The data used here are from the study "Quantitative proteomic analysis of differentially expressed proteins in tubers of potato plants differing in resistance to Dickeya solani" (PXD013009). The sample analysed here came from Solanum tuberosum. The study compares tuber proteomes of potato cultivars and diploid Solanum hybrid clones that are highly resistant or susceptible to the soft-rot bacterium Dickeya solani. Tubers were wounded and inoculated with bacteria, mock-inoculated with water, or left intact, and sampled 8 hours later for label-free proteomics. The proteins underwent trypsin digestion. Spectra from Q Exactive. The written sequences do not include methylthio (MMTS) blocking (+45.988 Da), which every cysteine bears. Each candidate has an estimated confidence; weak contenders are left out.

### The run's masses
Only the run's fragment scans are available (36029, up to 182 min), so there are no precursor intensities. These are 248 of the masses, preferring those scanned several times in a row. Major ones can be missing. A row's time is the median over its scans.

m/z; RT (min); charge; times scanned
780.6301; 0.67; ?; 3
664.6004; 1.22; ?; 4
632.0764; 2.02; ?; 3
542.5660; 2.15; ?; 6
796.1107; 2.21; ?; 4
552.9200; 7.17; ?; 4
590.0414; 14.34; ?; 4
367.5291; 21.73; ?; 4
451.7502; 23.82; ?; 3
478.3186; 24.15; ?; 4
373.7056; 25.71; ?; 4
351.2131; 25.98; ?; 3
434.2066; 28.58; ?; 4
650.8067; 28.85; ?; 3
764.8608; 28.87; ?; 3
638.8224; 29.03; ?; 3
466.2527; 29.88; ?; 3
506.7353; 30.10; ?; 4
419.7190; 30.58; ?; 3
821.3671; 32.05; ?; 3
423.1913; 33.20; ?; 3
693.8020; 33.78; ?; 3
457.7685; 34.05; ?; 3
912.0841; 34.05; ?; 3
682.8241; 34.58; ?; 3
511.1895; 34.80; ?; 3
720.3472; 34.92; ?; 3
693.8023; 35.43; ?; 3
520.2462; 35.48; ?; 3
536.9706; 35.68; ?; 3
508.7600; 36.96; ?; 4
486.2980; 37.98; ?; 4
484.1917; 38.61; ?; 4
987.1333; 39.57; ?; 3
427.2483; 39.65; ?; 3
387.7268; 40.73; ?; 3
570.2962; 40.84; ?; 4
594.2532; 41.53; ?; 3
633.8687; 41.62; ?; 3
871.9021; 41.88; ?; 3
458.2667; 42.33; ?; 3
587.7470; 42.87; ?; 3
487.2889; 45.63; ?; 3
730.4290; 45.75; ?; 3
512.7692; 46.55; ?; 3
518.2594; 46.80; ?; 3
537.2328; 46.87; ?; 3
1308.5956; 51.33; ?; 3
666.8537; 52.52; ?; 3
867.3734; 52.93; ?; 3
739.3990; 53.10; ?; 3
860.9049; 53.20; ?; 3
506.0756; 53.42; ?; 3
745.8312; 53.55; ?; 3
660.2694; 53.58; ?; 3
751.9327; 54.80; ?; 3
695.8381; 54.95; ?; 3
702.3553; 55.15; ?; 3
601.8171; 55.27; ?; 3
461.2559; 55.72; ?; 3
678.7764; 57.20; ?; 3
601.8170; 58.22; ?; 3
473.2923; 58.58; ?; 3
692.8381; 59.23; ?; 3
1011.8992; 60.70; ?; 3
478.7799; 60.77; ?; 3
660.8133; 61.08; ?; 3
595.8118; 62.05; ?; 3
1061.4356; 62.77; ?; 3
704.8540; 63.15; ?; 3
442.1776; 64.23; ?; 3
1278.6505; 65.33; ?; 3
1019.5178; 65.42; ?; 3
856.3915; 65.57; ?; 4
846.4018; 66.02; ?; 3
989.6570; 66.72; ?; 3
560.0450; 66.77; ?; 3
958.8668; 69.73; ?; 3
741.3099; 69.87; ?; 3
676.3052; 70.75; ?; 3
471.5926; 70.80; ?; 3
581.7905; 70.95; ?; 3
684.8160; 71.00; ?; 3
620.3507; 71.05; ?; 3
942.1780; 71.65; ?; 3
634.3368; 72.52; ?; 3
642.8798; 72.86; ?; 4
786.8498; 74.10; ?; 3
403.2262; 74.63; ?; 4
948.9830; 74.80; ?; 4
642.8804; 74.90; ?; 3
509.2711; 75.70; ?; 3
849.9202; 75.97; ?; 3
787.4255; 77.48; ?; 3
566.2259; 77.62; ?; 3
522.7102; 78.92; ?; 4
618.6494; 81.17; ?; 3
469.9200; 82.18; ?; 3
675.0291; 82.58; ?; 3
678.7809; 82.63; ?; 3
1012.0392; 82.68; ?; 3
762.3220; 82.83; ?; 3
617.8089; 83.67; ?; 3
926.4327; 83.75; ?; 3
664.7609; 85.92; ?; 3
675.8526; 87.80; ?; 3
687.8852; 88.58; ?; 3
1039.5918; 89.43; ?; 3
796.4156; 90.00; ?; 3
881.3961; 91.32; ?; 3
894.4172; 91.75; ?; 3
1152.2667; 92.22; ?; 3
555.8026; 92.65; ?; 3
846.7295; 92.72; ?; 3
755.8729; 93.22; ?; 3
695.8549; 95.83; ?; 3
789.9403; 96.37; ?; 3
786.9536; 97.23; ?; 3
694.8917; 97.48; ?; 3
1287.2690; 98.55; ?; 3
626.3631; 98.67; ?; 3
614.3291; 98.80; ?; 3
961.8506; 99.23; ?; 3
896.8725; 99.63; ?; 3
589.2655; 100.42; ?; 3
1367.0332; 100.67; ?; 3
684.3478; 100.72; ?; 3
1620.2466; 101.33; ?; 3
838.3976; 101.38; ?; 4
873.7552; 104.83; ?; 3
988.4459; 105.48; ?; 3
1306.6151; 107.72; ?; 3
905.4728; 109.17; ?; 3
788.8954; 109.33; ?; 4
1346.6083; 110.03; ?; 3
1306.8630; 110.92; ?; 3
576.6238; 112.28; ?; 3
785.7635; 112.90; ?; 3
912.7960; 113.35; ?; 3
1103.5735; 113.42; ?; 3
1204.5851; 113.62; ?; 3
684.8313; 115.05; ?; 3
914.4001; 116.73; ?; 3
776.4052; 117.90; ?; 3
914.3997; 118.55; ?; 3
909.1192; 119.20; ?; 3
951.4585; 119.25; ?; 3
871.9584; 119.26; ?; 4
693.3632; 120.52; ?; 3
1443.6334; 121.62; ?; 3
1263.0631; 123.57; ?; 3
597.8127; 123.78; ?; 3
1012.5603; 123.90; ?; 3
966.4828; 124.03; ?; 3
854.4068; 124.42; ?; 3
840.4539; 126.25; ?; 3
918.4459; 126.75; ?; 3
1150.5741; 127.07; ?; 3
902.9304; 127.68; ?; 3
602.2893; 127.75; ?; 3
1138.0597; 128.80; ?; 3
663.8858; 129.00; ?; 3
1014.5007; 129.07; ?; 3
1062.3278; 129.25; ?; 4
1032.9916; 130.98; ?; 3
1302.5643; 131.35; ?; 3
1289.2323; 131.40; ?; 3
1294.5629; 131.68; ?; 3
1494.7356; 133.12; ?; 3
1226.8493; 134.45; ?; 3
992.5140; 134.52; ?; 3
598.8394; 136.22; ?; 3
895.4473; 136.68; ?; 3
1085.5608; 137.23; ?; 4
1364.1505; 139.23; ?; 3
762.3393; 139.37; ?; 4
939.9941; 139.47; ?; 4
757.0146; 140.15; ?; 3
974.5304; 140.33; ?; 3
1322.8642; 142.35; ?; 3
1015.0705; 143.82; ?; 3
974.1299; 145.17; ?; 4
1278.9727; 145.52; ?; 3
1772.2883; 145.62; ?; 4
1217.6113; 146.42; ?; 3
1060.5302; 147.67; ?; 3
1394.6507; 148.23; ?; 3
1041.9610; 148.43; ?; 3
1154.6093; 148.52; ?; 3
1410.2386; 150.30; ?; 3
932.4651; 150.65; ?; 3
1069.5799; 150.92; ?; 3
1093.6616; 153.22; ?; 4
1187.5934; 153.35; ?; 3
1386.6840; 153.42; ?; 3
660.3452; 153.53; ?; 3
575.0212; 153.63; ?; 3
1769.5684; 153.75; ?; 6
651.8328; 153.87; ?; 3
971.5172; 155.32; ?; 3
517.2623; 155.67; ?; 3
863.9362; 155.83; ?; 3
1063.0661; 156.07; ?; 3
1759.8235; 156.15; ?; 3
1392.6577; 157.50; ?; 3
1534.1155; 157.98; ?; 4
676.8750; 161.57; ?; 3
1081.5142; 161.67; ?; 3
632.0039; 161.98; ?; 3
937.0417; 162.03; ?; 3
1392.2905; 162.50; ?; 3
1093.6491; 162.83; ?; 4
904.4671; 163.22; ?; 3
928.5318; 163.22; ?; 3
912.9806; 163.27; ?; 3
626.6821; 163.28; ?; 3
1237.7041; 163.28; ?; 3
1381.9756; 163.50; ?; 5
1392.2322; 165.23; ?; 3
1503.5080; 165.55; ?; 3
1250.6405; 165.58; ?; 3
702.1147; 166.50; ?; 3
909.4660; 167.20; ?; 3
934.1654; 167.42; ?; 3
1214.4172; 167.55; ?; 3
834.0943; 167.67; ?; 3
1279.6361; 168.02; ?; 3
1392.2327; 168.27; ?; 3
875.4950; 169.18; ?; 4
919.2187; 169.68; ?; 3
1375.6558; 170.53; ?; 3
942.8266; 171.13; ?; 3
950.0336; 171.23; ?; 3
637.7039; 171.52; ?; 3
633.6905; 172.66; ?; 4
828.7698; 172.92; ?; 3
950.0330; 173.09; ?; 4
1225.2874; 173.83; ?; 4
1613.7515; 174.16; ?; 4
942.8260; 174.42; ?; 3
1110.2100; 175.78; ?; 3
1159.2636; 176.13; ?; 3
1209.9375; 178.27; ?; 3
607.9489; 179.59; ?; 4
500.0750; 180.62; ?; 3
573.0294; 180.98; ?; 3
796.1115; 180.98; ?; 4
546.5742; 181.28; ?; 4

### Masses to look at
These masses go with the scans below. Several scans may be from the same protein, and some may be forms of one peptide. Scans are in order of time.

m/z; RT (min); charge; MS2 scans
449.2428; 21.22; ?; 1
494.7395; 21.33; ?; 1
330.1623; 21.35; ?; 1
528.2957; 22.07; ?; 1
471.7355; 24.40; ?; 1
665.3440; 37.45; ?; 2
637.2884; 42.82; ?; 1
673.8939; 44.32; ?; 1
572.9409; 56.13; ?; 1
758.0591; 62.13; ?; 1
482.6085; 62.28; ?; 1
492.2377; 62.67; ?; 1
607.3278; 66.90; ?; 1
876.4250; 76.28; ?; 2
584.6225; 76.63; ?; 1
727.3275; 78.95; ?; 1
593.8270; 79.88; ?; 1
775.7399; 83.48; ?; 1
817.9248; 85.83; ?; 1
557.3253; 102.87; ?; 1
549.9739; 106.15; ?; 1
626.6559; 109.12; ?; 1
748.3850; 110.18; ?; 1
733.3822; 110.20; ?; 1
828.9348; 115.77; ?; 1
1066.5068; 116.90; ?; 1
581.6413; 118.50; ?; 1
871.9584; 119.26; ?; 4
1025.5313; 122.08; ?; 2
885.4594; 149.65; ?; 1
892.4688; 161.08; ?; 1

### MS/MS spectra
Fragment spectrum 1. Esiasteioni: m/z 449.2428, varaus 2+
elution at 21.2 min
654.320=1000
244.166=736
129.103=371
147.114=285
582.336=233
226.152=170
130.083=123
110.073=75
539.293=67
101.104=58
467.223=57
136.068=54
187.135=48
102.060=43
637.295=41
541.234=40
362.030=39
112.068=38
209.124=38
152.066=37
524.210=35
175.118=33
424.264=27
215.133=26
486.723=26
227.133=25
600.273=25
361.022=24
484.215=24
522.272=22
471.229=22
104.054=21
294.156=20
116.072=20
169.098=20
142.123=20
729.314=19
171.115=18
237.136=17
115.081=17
Top hit: IGPRDDPK [0.98]
From: Tr-type G domain-containing protein (KY290_033912, A0ABQ7U3L4)
Ions assigned: y1-18 = 129.103, y1 = 147.114, b2 = 171.115, y2 = 244.166, b4 = 424.264, internal-PRDD = 484.215, b5-17 = 522.272, b5 = 539.293, b6-17 = 637.295, b6 = 654.320

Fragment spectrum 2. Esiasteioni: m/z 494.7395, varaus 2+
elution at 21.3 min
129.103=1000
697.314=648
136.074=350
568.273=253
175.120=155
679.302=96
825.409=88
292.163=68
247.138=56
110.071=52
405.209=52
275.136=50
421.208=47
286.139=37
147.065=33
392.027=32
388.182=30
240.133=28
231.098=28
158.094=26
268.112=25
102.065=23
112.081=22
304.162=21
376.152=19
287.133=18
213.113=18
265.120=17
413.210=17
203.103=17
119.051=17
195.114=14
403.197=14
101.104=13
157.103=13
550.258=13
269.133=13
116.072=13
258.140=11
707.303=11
Top hit: YKEYTER [0.99]
From: Heat shock 70 kDa protein (KY290_010359, A0ABQ7W0A3)
Ions assigned: immonium Y = 136.074, y1-17 = 158.094, y1 = 175.120, internal-TE-28 = 203.103, internal-TE = 231.098, internal-YT = 265.120, b2-17 = 275.136, y2-17 = 287.133, b2 = 292.163, y2 = 304.162, y3-17 = 388.182, b3-18 = 403.197, y3 = 405.209, y6^2 = 413.210, b3 = 421.208, y4-18 = 550.258, y4 = 568.273, y5-18 = 679.302, y5 = 697.314, y6 = 825.409

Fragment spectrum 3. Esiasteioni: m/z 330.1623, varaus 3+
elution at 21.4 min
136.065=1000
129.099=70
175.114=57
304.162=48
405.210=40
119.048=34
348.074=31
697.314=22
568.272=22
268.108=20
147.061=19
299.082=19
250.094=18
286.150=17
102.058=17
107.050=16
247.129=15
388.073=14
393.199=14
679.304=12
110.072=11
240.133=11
The same neutral mass as scan 2, in a different charge state and at about the same time. The peaks in common include that scan's y2, y3, y4 and y5.
Top hit: YKEYTER [0.90]
From: Heat shock 70 kDa protein (KY290_010359, A0ABQ7W0A3)
Ions assigned: y2-18 = 286.150, y2 = 304.162, y3 = 405.210, y4 = 568.272, y5-18 = 679.304, y5 = 697.314

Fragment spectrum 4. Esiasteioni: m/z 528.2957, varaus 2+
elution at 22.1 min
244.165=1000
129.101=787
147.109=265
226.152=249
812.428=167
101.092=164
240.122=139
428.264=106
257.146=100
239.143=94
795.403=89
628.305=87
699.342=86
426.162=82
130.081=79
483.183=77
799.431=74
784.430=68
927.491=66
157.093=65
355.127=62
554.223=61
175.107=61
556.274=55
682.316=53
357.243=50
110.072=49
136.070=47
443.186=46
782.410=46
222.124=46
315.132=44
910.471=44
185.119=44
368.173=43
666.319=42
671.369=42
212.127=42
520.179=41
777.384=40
Top hit: KQQQDALPK [0.99]
From: Heat shock 70 kDa protein (KY290_010359, A0ABQ7W0A3)
Ions assigned: y1-18 = 129.101, y2 = 244.165, b4^2 = 257.146, internal-QDA = 315.132, internal-QQDA = 443.186, b5 = 628.305, y6 = 671.369, b6-17 = 682.316, b6 = 699.342, y7-17 = 782.410, a7 = 784.430, b7-17 = 795.403, y7 = 799.431, b7 = 812.428, y8-17 = 910.471, y8 = 927.491

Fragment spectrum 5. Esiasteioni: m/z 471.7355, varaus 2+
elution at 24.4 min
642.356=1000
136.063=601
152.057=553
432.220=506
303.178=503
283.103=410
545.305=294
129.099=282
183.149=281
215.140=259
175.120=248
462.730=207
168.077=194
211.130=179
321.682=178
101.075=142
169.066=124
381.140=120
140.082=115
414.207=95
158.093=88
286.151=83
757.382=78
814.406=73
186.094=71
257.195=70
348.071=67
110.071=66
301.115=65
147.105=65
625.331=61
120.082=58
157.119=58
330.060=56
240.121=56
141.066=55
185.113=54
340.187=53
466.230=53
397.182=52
Top hit: QGDPIEQR [0.99]
From: Heat shock 70 kDa protein (KY290_010359, A0ABQ7W0A3)
Ions assigned: a2 = 158.093, b2-18 = 168.077, y1 = 175.120, b3-18 = 283.103, y2-17 = 286.151, b3 = 301.115, y2 = 303.178, y5^2 = 321.682, internal-PIE = 340.187, b4-17 = 381.140, y3-18 = 414.207, y3 = 432.220, precursor-18^2 = 462.730, y4 = 545.305, y5-17 = 625.331, y5 = 642.356, y6 = 757.382, y7 = 814.406

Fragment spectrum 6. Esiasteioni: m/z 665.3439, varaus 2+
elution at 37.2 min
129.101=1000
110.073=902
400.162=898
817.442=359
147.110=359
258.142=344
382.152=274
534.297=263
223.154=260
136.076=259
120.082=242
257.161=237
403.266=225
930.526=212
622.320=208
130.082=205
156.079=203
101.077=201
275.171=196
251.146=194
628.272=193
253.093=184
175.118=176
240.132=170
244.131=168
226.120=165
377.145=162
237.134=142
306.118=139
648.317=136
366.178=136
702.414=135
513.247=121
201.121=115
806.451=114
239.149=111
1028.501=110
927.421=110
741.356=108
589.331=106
Top hit: FDHIDLADKQK [0.99]
From: Heat shock 70 kDa protein (KY290_010359, A0ABQ7W0A3)
Ions assigned: immonium H = 110.073, immonium F = 120.082, y1-18 = 129.101, internal-DK = 244.131, internal-DH = 253.093, y2-18 = 257.161, y2-17 = 258.142, y2 = 275.171, internal-DHI = 366.178, b3-18 = 382.152, b3 = 400.162, y3 = 403.266, b4 = 513.247, y9^2 = 534.297, y5 = 589.331, b5 = 628.272, y6 = 702.414, b6 = 741.356, y7 = 817.442, b8 = 927.421, y8 = 930.526

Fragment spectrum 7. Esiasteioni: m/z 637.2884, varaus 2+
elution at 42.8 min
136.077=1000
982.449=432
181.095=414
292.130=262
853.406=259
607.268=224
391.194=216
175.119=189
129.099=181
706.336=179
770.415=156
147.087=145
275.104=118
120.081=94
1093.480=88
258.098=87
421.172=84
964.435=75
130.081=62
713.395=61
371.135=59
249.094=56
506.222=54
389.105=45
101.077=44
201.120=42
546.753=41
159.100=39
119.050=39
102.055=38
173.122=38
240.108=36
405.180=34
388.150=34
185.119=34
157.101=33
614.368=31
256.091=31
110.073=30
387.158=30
Top hit: YQEFVTDSER [0.99]
From: Heat shock 70 kDa protein (KY290_010359, A0ABQ7W0A3)
Ions assigned: immonium E = 102.055, immonium F = 120.081, immonium Y = 136.077, y1 = 175.119, b2-17 = 275.104, b2 = 292.130, y3 = 391.194, internal-QEF = 405.180, b3 = 421.172, y4 = 506.222, y9-18^2 = 546.753, y5 = 607.268, y6 = 706.336, y7 = 853.406, y8-18 = 964.435, y8 = 982.449, y9-17 = 1093.480

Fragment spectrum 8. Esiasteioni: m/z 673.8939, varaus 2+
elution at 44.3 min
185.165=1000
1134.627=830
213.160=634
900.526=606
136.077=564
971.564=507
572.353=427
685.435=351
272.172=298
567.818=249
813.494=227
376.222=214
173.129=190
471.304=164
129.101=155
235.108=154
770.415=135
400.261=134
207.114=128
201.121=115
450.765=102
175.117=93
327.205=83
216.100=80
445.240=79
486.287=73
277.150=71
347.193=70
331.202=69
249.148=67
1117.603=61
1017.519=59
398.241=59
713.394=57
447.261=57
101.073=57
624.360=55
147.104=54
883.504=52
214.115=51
Top hit: VIYASQLTAKPR [0.99]
From: Tr-type G domain-containing protein (KY290_033912, A0ABQ7U3L4)
Ions assigned: immonium Y = 136.077, y1 = 175.117, a2 = 185.165, internal-YA-28 = 207.114, b2 = 213.160, internal-SQ = 216.100, internal-YA = 235.108, y2 = 272.172, b3 = 376.222, y7-18^2 = 398.241, b4 = 447.261, y8^2 = 450.765, y4 = 471.304, y9^2 = 486.287, y10^2 = 567.818, y5 = 572.353, y11^2 = 624.360, y6 = 685.435, y7 = 813.494, y8-17 = 883.504, y8 = 900.526, y9 = 971.564, y10-17 = 1117.603, y10 = 1134.627

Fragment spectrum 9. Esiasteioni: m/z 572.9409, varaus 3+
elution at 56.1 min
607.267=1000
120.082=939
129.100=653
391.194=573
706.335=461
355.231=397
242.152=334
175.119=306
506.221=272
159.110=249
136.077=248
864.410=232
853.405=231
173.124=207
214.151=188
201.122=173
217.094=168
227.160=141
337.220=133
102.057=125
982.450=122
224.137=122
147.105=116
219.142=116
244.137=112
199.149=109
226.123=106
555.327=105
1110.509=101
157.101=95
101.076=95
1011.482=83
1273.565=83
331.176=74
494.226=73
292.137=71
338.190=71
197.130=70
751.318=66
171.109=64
Relative to scan 7, the neutral mass is about 443.24 Da heavier. The peaks in common include scan 7's y1, y3, y4, y5, y6, y7 and y8. Moved by the same mass: that scan's b3 to 864.410 (b7 here).
Top hit: LSDKYQEFVTDSER [0.99]
From: Heat shock 70 kDa protein (KY290_010359, A0ABQ7W0A3)
Ions assigned: immonium F = 120.082, immonium Y = 136.077, y1 = 175.119, b2 = 201.122, y3 = 391.194, internal-SDKY = 494.226, y4 = 506.221, y5 = 607.267, y6 = 706.335, y7 = 853.405, b7 = 864.410, y8 = 982.450, b8 = 1011.482, y9 = 1110.509, y10 = 1273.565

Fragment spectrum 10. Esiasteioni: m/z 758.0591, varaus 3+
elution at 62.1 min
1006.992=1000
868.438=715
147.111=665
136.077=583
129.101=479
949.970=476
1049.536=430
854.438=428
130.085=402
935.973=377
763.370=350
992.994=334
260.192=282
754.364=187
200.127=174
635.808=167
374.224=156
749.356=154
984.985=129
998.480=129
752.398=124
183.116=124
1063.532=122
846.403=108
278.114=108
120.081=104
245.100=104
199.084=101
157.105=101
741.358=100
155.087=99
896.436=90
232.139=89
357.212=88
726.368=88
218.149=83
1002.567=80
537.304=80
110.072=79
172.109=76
Top hit: RGHVFEEMQRPGTPLYNIK [0.90]
From: Tr-type G domain-containing protein (KY290_033912, A0ABQ7U3L4)
Ions assigned: immonium H = 110.072, immonium F = 120.081, y1-18 = 129.101, y1-17 = 130.085, immonium Y = 136.077, y1 = 147.111, internal-YN = 278.114, y3-17 = 357.212, y6^2 = 374.224, y4 = 537.304, b10^2 = 635.808, b6 = 726.368, b13-18^2 = 754.364, b13^2 = 763.370, b15^2 = 868.438, b16^2 = 949.970, b17-17^2 = 998.480, y9 = 1002.567, b17^2 = 1006.992, y18-18^2 = 1049.536, b18^2 = 1063.532

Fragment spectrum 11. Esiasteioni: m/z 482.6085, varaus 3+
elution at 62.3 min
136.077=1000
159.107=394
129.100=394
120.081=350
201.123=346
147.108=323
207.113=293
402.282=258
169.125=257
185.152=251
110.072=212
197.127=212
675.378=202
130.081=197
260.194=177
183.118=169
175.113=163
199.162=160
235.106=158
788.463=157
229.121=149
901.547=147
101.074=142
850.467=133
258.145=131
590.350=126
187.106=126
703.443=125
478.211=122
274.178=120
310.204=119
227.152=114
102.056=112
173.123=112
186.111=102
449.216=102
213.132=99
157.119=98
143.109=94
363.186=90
Top hit: YANPVLLSADVRK [0.90]
From: Heat shock 70 kDa protein (KY290_010359, A0ABQ7W0A3)
Ions assigned: immonium Y = 136.077, a2 = 207.113, b2 = 235.106, y3 = 402.282, y6 = 675.378, y7 = 788.463, y8 = 901.547

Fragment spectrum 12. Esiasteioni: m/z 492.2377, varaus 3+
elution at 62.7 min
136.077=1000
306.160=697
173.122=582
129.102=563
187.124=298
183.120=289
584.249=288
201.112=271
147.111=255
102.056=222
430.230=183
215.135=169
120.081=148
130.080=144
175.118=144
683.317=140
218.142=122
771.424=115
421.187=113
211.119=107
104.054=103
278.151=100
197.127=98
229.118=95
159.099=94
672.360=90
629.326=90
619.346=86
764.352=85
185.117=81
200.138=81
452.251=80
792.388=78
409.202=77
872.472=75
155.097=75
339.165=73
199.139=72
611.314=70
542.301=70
Top hit: KNAVESYVYDMR [0.99]
From: Heat shock 70 kDa protein (KY290_010359, A0ABQ7W0A3)
Ions assigned: immonium E = 102.056, immonium M = 104.054, immonium Y = 136.077, y1 = 175.118, y2 = 306.160, y3 = 421.187, y4 = 584.249, b6-18 = 611.314, b6 = 629.326, y5 = 683.317, b7 = 792.388

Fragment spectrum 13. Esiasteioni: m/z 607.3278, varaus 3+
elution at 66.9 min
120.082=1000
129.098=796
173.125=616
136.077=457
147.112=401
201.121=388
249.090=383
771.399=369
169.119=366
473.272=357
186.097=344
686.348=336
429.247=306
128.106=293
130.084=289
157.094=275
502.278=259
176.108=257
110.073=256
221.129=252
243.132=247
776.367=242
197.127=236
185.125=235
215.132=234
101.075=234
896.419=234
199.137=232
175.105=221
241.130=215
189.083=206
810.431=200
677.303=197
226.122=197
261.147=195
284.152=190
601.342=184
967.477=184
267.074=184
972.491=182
Top hit: VTPPGLHVFTPASSPANK [0.60]; none of these [0.40]
From: Uncharacterized protein (LOC102604753, M1A642), if the peptide is right
Ions assigned: immonium H = 110.073, immonium F = 120.082, y1-17 = 130.084, y1 = 147.112, b2 = 201.121, y4 = 429.247, internal-PPGLH = 502.278, internal-PPGLHV = 601.342, y8 = 771.399, y16^2 = 810.431

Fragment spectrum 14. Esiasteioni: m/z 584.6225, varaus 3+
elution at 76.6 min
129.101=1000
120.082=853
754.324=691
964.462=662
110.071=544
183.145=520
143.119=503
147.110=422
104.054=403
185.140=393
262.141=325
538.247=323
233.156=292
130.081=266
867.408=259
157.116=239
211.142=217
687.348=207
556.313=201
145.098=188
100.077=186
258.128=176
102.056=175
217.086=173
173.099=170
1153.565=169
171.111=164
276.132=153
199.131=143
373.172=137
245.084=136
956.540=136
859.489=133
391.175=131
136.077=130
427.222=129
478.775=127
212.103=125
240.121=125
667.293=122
Top hit: GLKEQMTPLSEFEDK [0.99]
From: Tr-type G domain-containing protein (KY290_033912, A0ABQ7U3L4)
Ions assigned: immonium E = 102.056, immonium M = 104.054, immonium F = 120.082, y1-18 = 129.101, a2 = 143.119, b2 = 171.111, internal-PL = 211.142, y2 = 262.141, y3-18 = 373.172, y3 = 391.175, y4 = 538.247, b5 = 556.313, y5 = 667.293, b6 = 687.348, y6 = 754.324, y7 = 867.408, y8 = 964.462

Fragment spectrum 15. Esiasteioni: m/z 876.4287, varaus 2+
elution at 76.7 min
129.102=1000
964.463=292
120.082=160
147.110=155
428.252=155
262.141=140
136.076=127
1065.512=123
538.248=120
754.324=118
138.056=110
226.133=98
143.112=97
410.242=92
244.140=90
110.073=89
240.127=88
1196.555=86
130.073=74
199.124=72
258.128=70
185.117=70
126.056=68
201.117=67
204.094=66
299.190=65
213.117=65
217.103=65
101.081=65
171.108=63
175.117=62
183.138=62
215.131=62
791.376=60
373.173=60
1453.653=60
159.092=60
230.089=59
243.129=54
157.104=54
Same neutral mass as scan 14, in a different charge state and at about the same time. Shared peaks include that scan's y2, y4, y6 and y8.
Top hit: GLKEQMTPLSEFEDK [0.99]
From: Tr-type G domain-containing protein (KY290_033912, A0ABQ7U3L4)
Ions assigned: immonium F = 120.082, y1-18 = 129.102, y2 = 262.141, y3-18 = 373.173, b4-18 = 410.242, b4 = 428.252, y4 = 538.248, y6 = 754.324, y13^2 = 791.376, y8 = 964.463, y9 = 1065.512, y10 = 1196.555, y12 = 1453.653

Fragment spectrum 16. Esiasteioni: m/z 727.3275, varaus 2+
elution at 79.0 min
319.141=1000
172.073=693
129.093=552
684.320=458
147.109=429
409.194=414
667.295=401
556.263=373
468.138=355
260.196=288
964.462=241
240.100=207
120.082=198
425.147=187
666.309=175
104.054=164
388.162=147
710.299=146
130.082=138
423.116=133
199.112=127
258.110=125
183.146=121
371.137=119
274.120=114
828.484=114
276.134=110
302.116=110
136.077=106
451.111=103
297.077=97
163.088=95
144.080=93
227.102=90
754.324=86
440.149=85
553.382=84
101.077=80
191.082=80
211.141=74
Compared with scan 14, the neutral mass is about 298.21 Da lighter. The peaks in common include that scan's y5, y6 and y8. Shifted by that mass: scan 14's b5 to 258.110 (b2 here).
Top hit: EQMTPLSEFEDK [0.90]
From: Tr-type G domain-containing protein (KY290_033912, A0ABQ7U3L4)
Ions assigned: immonium M = 104.054, immonium F = 120.082, b2-18 = 240.100, b2 = 258.110, b3-18 = 371.137, y5 = 667.295, y6 = 754.324, y8 = 964.462

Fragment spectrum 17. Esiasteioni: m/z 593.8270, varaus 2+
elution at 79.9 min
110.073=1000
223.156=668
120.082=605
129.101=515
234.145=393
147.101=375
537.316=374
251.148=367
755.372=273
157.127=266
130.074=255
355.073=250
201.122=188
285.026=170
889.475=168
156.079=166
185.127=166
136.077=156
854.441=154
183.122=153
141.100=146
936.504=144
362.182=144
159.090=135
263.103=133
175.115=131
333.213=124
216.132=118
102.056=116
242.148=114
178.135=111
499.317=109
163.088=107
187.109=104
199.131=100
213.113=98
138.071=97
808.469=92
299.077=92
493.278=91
Top hit: HIELFDVVSK [0.99]
From: Uncharacterized protein (LOC102604753, M1A642)
Ions assigned: immonium E = 102.056, immonium H = 110.073, immonium F = 120.082, internal-VS = 187.109, y2-18 = 216.132, a2 = 223.156, y2 = 234.145, b2 = 251.148, internal-FD = 263.103, y3 = 333.213, b3-18 = 362.182, b4 = 493.278, b6 = 755.372, b7 = 854.441, y8 = 936.504

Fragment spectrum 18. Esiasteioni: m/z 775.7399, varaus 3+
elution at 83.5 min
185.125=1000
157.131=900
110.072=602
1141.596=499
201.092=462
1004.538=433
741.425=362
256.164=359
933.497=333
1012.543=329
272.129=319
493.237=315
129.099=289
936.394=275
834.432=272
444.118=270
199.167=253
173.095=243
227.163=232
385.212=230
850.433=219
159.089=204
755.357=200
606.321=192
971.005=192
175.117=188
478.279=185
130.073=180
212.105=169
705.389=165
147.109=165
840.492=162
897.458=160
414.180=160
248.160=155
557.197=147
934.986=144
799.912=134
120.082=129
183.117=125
Top hit: ALAEAGLTTENIHAVEVIGSSSR [0.99]
From: Heat shock 70 kDa protein (KY290_010359, A0ABQ7W0A3)
Ions assigned: immonium H = 110.072, a2 = 157.131, y1 = 175.117, b2 = 185.125, b3 = 256.164, b4 = 385.212, y5 = 493.237, y6 = 606.321, y7 = 705.389, y15^2 = 799.912, y8 = 834.432, y16^2 = 850.433, y9 = 933.497, y19^2 = 971.005, y10 = 1004.538, y11 = 1141.596

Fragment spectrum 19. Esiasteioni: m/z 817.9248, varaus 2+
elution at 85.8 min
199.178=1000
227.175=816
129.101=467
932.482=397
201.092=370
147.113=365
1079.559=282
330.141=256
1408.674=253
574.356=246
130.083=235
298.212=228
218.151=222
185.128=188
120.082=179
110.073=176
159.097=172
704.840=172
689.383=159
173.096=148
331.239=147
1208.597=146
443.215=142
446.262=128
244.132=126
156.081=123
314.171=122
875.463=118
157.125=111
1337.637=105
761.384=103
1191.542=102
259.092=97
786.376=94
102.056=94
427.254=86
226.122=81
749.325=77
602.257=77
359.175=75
Top hit: ILAEEFGWDKDLAK [0.99]
From: Tr-type G domain-containing protein (KY290_033912, A0ABQ7U3L4)
Ions assigned: immonium E = 102.056, immonium F = 120.082, y1-18 = 129.101, y1 = 147.113, internal-LA = 185.128, a2 = 199.178, y2 = 218.151, b2 = 227.175, internal-EE = 259.092, b3 = 298.212, internal-LAE = 314.171, b4 = 427.254, internal-LAEE = 443.215, y4 = 446.262, y5 = 574.356, y6 = 689.383, y12^2 = 704.840, y13^2 = 761.384, y7 = 875.463, y8 = 932.482, y9 = 1079.559, y10 = 1208.597, y11 = 1337.637, y12 = 1408.674

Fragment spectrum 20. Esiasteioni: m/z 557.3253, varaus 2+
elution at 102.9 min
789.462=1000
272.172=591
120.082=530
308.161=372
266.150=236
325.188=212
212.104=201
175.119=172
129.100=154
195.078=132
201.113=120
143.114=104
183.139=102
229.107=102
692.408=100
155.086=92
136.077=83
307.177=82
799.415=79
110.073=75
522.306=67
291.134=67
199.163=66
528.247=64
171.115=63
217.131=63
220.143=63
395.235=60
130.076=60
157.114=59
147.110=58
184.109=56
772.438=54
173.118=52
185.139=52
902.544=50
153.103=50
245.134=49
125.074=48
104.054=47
Top hit: NPIPGISLFR [0.99]
From: Uncharacterized protein (LOC102604753, M1A642)
Ions assigned: immonium F = 120.082, y1 = 175.119, a2 = 184.109, b2-17 = 195.078, b2 = 212.104, b3-18 = 307.177, b3-17 = 308.161, b3 = 325.188, y7^2 = 395.235, y4 = 522.306, y6 = 692.408, y7-17 = 772.438, y7 = 789.462, y8 = 902.544

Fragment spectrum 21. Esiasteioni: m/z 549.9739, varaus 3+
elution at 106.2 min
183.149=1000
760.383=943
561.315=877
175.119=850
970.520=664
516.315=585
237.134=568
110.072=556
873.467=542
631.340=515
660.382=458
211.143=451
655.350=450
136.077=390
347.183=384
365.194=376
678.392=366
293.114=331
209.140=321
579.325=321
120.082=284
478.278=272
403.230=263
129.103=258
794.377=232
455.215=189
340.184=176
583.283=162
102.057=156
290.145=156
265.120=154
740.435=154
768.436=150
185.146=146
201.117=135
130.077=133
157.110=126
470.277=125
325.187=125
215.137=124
Top hit: HVQLTVPLEDLIDR [0.99]
From: Glutaredoxin domain-containing protein (KY290_036096, A0ABQ7TS64)
Ions assigned: immonium E = 102.057, immonium H = 110.072, y1-18 = 157.110, y1 = 175.119, internal-PL-28 = 183.149, a2 = 209.140, internal-PL = 211.143, internal-LT = 215.137, b2 = 237.134, y2 = 290.145, b3-18 = 347.183, b3 = 365.194, y3 = 403.230, internal-PLED = 455.215, b4 = 478.278, y4 = 516.315, b5-18 = 561.315, b5 = 579.325, y5 = 631.340, b6-18 = 660.382, b6 = 678.392, y6 = 760.383, y7 = 873.467, y8 = 970.520

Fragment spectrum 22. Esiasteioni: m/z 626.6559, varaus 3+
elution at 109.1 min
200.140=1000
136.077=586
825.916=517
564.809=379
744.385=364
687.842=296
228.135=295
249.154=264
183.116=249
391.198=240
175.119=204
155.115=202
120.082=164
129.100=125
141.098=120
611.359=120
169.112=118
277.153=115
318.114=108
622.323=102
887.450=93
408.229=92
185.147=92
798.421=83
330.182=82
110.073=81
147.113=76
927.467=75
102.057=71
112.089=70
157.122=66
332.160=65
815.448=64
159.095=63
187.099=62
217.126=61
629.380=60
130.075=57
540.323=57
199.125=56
Top hit: NLYIMDALEGEAGGLRR [0.99]
From: Uncharacterized protein (LOC102604753, M1A642)
Ions assigned: immonium Y = 136.077, y1 = 175.119, a2 = 200.140, b2 = 228.135, internal-LY = 277.153, internal-MDA = 318.114, b3 = 391.198, y8^2 = 408.229, y11^2 = 564.809, y12^2 = 622.323, y6 = 629.380, y13^2 = 687.842, y14^2 = 744.385, y8-17 = 798.421, y8 = 815.448, y15^2 = 825.916, y9-17 = 927.467

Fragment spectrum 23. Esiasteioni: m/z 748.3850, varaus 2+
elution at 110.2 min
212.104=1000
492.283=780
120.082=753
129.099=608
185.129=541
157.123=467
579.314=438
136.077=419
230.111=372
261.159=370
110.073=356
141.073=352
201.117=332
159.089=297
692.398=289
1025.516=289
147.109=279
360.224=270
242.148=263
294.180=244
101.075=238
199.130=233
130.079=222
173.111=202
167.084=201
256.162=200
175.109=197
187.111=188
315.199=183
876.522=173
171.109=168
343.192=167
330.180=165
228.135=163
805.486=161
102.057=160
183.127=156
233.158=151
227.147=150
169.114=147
Top hit: GTALQCAILSPTFK [0.99]
From: a variant or close relative of Heat shock 70 kDa protein (KY290_010359, A0ABQ7W0A3)
Ions assigned: immonium F = 120.082, b3-18 = 212.104, b3 = 230.111, y2 = 294.180, b4 = 343.192, y4 = 492.283, y5 = 579.314, y6 = 692.398, y7 = 805.486, y8 = 876.522, y9 = 1025.516

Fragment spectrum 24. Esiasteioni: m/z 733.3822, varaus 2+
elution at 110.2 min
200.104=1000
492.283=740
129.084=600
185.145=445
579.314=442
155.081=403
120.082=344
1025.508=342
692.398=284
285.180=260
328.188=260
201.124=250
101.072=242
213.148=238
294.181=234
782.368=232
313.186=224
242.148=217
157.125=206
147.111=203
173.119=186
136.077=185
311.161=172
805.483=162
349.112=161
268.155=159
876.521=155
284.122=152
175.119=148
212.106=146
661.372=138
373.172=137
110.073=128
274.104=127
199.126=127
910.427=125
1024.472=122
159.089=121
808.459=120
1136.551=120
Top hit: GAALQCAILSPTFK [0.99]
From: Heat shock 70 kDa protein (KY290_010359, A0ABQ7W0A3)
Ions assigned: a2 = 101.072, immonium F = 120.082, y1 = 147.111, b3 = 200.104, internal-LS = 201.124, y2 = 294.181, b4 = 313.186, y4 = 492.283, y5 = 579.314, y6 = 692.398, y7 = 805.483, y8 = 876.521, y9 = 1025.508, y10-17 = 1136.551

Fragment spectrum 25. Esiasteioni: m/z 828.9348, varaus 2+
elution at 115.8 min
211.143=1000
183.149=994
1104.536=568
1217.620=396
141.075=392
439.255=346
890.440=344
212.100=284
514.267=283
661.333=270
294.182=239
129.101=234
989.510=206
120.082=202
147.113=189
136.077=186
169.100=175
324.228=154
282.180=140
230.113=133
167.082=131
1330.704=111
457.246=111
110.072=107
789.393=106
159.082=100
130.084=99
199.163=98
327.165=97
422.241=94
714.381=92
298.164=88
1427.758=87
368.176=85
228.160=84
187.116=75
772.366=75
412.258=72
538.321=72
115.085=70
Top hit: GTAPLIDVTQFGYFK [0.99]
From: Large ribosomal subunit protein uL15/eL18 domain-containing protein (KY290_028939, A0ABQ7UL91)
Ions assigned: immonium F = 120.082, y1-18 = 129.101, y1-17 = 130.084, immonium Y = 136.077, y1 = 147.113, internal-PL-28 = 183.149, internal-PL = 211.143, b3-18 = 212.100, b3 = 230.113, internal-APL = 282.180, y2 = 294.182, internal-PLI = 324.228, b4 = 327.165, b5-18 = 422.241, internal-PLID = 439.255, y3 = 457.246, y4 = 514.267, internal-PLIDV = 538.321, y5 = 661.333, y12^2 = 714.381, y6-17 = 772.366, y6 = 789.393, y7 = 890.440, y8 = 989.510, y9 = 1104.536, y10 = 1217.620, y11 = 1330.704, y12 = 1427.758

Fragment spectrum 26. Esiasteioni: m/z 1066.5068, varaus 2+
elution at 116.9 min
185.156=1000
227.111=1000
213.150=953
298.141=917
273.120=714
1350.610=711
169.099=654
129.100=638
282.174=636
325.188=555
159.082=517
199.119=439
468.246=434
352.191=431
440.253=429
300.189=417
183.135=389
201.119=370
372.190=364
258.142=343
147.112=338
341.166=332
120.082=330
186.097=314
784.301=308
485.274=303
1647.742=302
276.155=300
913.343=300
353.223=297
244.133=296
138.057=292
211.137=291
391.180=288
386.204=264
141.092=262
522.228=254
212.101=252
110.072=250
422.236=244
Top hit: VLSANPEAPLNIECLMDEK [0.99]
From: Heat shock 70 kDa protein (KY290_010359, A0ABQ7W0A3)
Ions assigned: y1 = 147.112, y2-18 = 258.142, internal-SAN = 273.120, y2 = 276.155, internal-PEA = 298.141, b3 = 300.189, internal-PLN = 325.188, b4-18 = 353.223, internal-LSAN = 386.204, y3 = 391.180, b5-17 = 468.246, b5 = 485.274, y4 = 522.228, y6 = 784.301, y7 = 913.343, y11 = 1350.610, y14 = 1647.742

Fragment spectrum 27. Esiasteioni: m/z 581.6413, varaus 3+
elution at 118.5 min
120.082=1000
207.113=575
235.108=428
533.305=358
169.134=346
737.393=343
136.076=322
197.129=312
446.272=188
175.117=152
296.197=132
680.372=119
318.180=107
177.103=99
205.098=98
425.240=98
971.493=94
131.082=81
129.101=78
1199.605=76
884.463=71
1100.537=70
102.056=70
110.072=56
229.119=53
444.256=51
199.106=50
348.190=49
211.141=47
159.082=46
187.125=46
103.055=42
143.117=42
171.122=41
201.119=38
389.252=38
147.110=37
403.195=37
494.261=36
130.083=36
Top hit: AYLPVVESFGFSGTLR [0.99]
From: Tr-type G domain-containing protein (KY290_033912, A0ABQ7U3L4)
Ions assigned: immonium E = 102.056, immonium F = 120.082, immonium Y = 136.076, internal-PV-28 = 169.134, y1 = 175.117, internal-FG-28 = 177.103, internal-PV = 197.129, internal-FG = 205.098, a2 = 207.113, internal-VE = 229.119, b2 = 235.108, internal-PVV = 296.197, b3 = 348.190, y3 = 389.252, internal-PVVE = 425.240, y4 = 446.272, y5 = 533.305, y6 = 680.372, y7 = 737.393, y8 = 884.463, y9 = 971.493, y10 = 1100.537, y11 = 1199.605

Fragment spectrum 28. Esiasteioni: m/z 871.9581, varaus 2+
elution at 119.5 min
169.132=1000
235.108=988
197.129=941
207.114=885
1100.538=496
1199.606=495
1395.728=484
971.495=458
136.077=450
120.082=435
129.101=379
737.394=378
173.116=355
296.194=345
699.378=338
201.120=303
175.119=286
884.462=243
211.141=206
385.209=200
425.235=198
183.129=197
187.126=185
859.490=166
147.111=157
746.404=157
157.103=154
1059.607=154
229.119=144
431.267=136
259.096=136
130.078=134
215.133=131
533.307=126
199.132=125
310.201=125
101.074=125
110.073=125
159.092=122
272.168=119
The same neutral mass as scan 27, at another charge. Shared peaks include scan 27's b2, y1, y5, y7, y8, y9, y10 and y11.
Top hit: AYLPVVESFGFSGTLR [0.99]
From: Tr-type G domain-containing protein (KY290_033912, A0ABQ7U3L4)
Ions assigned: immonium F = 120.082, immonium Y = 136.077, internal-PV-28 = 169.132, y1 = 175.119, internal-PV = 197.129, a2 = 207.114, internal-VE = 229.119, b2 = 235.108, internal-PVV = 296.194, y5 = 533.307, y7 = 737.394, y8 = 884.462, y9 = 971.495, y10 = 1100.538, y11 = 1199.606, y13 = 1395.728

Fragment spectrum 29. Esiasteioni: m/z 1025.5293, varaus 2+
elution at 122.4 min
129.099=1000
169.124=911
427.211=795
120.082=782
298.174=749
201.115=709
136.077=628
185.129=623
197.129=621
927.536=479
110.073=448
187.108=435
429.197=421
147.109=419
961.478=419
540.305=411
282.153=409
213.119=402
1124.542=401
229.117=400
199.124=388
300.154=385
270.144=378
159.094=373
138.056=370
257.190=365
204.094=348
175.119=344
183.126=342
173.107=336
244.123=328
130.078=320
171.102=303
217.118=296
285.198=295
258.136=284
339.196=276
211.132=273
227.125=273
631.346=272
Top hit: TSVPVTEIVYGAMAAADVQK [0.60]; none of these [0.40]
From: Heat shock 70 kDa protein (KY290_010359, A0ABQ7W0A3), if the peptide is right
Ions assigned: immonium Y = 136.077, b3-18 = 270.144, y6 = 631.346, y10 = 961.478, y11 = 1124.542

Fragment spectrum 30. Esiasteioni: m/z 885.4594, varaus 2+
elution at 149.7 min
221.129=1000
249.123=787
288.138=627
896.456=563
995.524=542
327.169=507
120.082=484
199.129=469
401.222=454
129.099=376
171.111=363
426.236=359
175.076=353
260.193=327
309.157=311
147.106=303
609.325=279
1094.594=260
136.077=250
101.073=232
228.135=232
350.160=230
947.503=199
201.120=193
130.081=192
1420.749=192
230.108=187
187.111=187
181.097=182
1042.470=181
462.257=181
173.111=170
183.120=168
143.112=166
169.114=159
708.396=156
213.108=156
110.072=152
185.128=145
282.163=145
Top hit: TFTPTQVVGMVFSDLK [0.99]
From: a variant or close relative of Heat shock 70 kDa protein (KY290_010359, A0ABQ7W0A3)
Ions assigned: immonium F = 120.082, a2 = 221.129, b2 = 249.123, internal-VGM = 288.138, internal-PTQ-18 = 309.157, internal-PTQ = 327.169, internal-PTQV = 426.236, y4 = 462.257, y5 = 609.325, y6 = 708.396, y8 = 896.456, y9 = 995.524, y10 = 1094.594, y13 = 1420.749

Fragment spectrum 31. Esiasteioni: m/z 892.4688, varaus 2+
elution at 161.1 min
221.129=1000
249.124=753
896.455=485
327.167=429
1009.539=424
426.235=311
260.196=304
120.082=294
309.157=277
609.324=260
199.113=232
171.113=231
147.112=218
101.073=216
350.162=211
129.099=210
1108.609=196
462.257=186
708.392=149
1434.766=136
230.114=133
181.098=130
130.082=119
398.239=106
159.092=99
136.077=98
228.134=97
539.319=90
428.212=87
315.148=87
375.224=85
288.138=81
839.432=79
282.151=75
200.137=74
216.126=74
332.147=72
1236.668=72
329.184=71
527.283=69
Top hit: TFTPTQVLGMVFSDLK [0.99]
From: Heat shock 70 kDa protein (KY290_010359, A0ABQ7W0A3)
Ions assigned: immonium F = 120.082, y1 = 147.112, internal-LG = 171.113, a2 = 221.129, internal-QV = 228.134, internal-TQ = 230.114, b2 = 249.124, y2 = 260.196, internal-GMV = 288.138, internal-PTQ-18 = 309.157, internal-PTQ = 327.167, internal-TQV = 329.184, y3 = 375.224, internal-QVLG = 398.239, internal-PTQV = 426.235, internal-TPTQ = 428.212, y4 = 462.257, internal-PTQVL = 539.319, y5 = 609.324, y6 = 708.392, y7 = 839.432, y8 = 896.455, y9 = 1009.539, y10 = 1108.609, y11 = 1236.668, y13 = 1434.766

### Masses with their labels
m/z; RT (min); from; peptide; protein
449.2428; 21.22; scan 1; IGPRDDPK; Tr-type G domain-containing protein (A0ABQ7U3L4)
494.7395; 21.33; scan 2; YKEYTER; Heat shock 70 kDa protein (A0ABQ7W0A3)
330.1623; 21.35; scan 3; YKEYTER; Heat shock 70 kDa protein (A0ABQ7W0A3)
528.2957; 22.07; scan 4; KQQQDALPK; Heat shock 70 kDa protein (A0ABQ7W0A3)
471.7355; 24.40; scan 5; QGDPIEQR; Heat shock 70 kDa protein (A0ABQ7W0A3)
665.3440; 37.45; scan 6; FDHIDLADKQK; Heat shock 70 kDa protein (A0ABQ7W0A3)
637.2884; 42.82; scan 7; YQEFVTDSER; Heat shock 70 kDa protein (A0ABQ7W0A3)
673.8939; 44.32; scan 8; VIYASQLTAKPR; Tr-type G domain-containing protein (A0ABQ7U3L4)
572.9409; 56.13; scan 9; LSDKYQEFVTDSER; Heat shock 70 kDa protein (A0ABQ7W0A3)
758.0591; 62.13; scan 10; RGHVFEEMQRPGTPLYNIK; Tr-type G domain-containing protein (A0ABQ7U3L4)
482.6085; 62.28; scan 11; YANPVLLSADVRK; Heat shock 70 kDa protein (A0ABQ7W0A3)
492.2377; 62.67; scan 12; KNAVESYVYDMR; Heat shock 70 kDa protein (A0ABQ7W0A3)
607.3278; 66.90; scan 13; VTPPGLHVFTPASSPANK (uncertain); Uncharacterized protein (M1A642), if the peptide is right
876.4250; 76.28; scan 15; GLKEQMTPLSEFEDK; Tr-type G domain-containing protein (A0ABQ7U3L4)
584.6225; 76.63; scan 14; GLKEQMTPLSEFEDK; Tr-type G domain-containing protein (A0ABQ7U3L4)
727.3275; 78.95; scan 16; EQMTPLSEFEDK; Tr-type G domain-containing protein (A0ABQ7U3L4)
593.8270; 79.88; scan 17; HIELFDVVSK; Uncharacterized protein (M1A642)
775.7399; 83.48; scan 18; ALAEAGLTTENIHAVEVIGSSSR; Heat shock 70 kDa protein (A0ABQ7W0A3)
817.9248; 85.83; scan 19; ILAEEFGWDKDLAK; Tr-type G domain-containing protein (A0ABQ7U3L4)
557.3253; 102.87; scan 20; NPIPGISLFR; Uncharacterized protein (M1A642)
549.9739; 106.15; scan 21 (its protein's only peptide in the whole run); HVQLTVPLEDLIDR; Glutaredoxin domain-containing protein (A0ABQ7TS64) (rests on one peptide)
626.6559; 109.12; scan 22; NLYIMDALEGEAGGLRR; Uncharacterized protein (M1A642)
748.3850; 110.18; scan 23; GTALQCAILSPTFK; a variant or close relative of Heat shock 70 kDa protein (A0ABQ7W0A3)
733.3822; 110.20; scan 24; GAALQCAILSPTFK; Heat shock 70 kDa protein (A0ABQ7W0A3)
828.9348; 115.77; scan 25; GTAPLIDVTQFGYFK; Large ribosomal subunit protein uL15/eL18 domain-containing protein (A0ABQ7UL91)
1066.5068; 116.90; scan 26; VLSANPEAPLNIECLMDEK; Heat shock 70 kDa protein (A0ABQ7W0A3)
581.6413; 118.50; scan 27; AYLPVVESFGFSGTLR; Tr-type G domain-containing protein (A0ABQ7U3L4)
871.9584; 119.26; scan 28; AYLPVVESFGFSGTLR; Tr-type G domain-containing protein (A0ABQ7U3L4)
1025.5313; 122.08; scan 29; TSVPVTEIVYGAMAAADVQK (uncertain); Heat shock 70 kDa protein (A0ABQ7W0A3), if the peptide is right
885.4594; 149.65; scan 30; TFTPTQVVGMVFSDLK; a variant or close relative of Heat shock 70 kDa protein (A0ABQ7W0A3)
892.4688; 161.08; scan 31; TFTPTQVLGMVFSDLK; Heat shock 70 kDa protein (A0ABQ7W0A3)

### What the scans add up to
- Scans 1, 8, 10, 14, 15, 16, 19, 27 and 28: 7 peptides of Tr-type G domain-containing protein (KY290_033912, A0ABQ7U3L4). These scans cover residues 607-614, 619-632, 713-724, 752-786 and 828-842 of its 843 residues.
- Scans 2, 3, 4, 5, 6, 7, 9, 11, 12, 18, 23, 24, 26, 30 and 31: 14 peptides of Heat shock 70 kDa protein (KY290_010359, A0ABQ7W0A3) or of its close relatives. Scan 29 may belong here too.
- Scans 17, 20 and 22: 3 peptides of Uncharacterized protein (LOC102604753, M1A642). These scans cover residues 323-332, 383-392 and 508-524 of its 696 residues. Scan 13 may belong here too.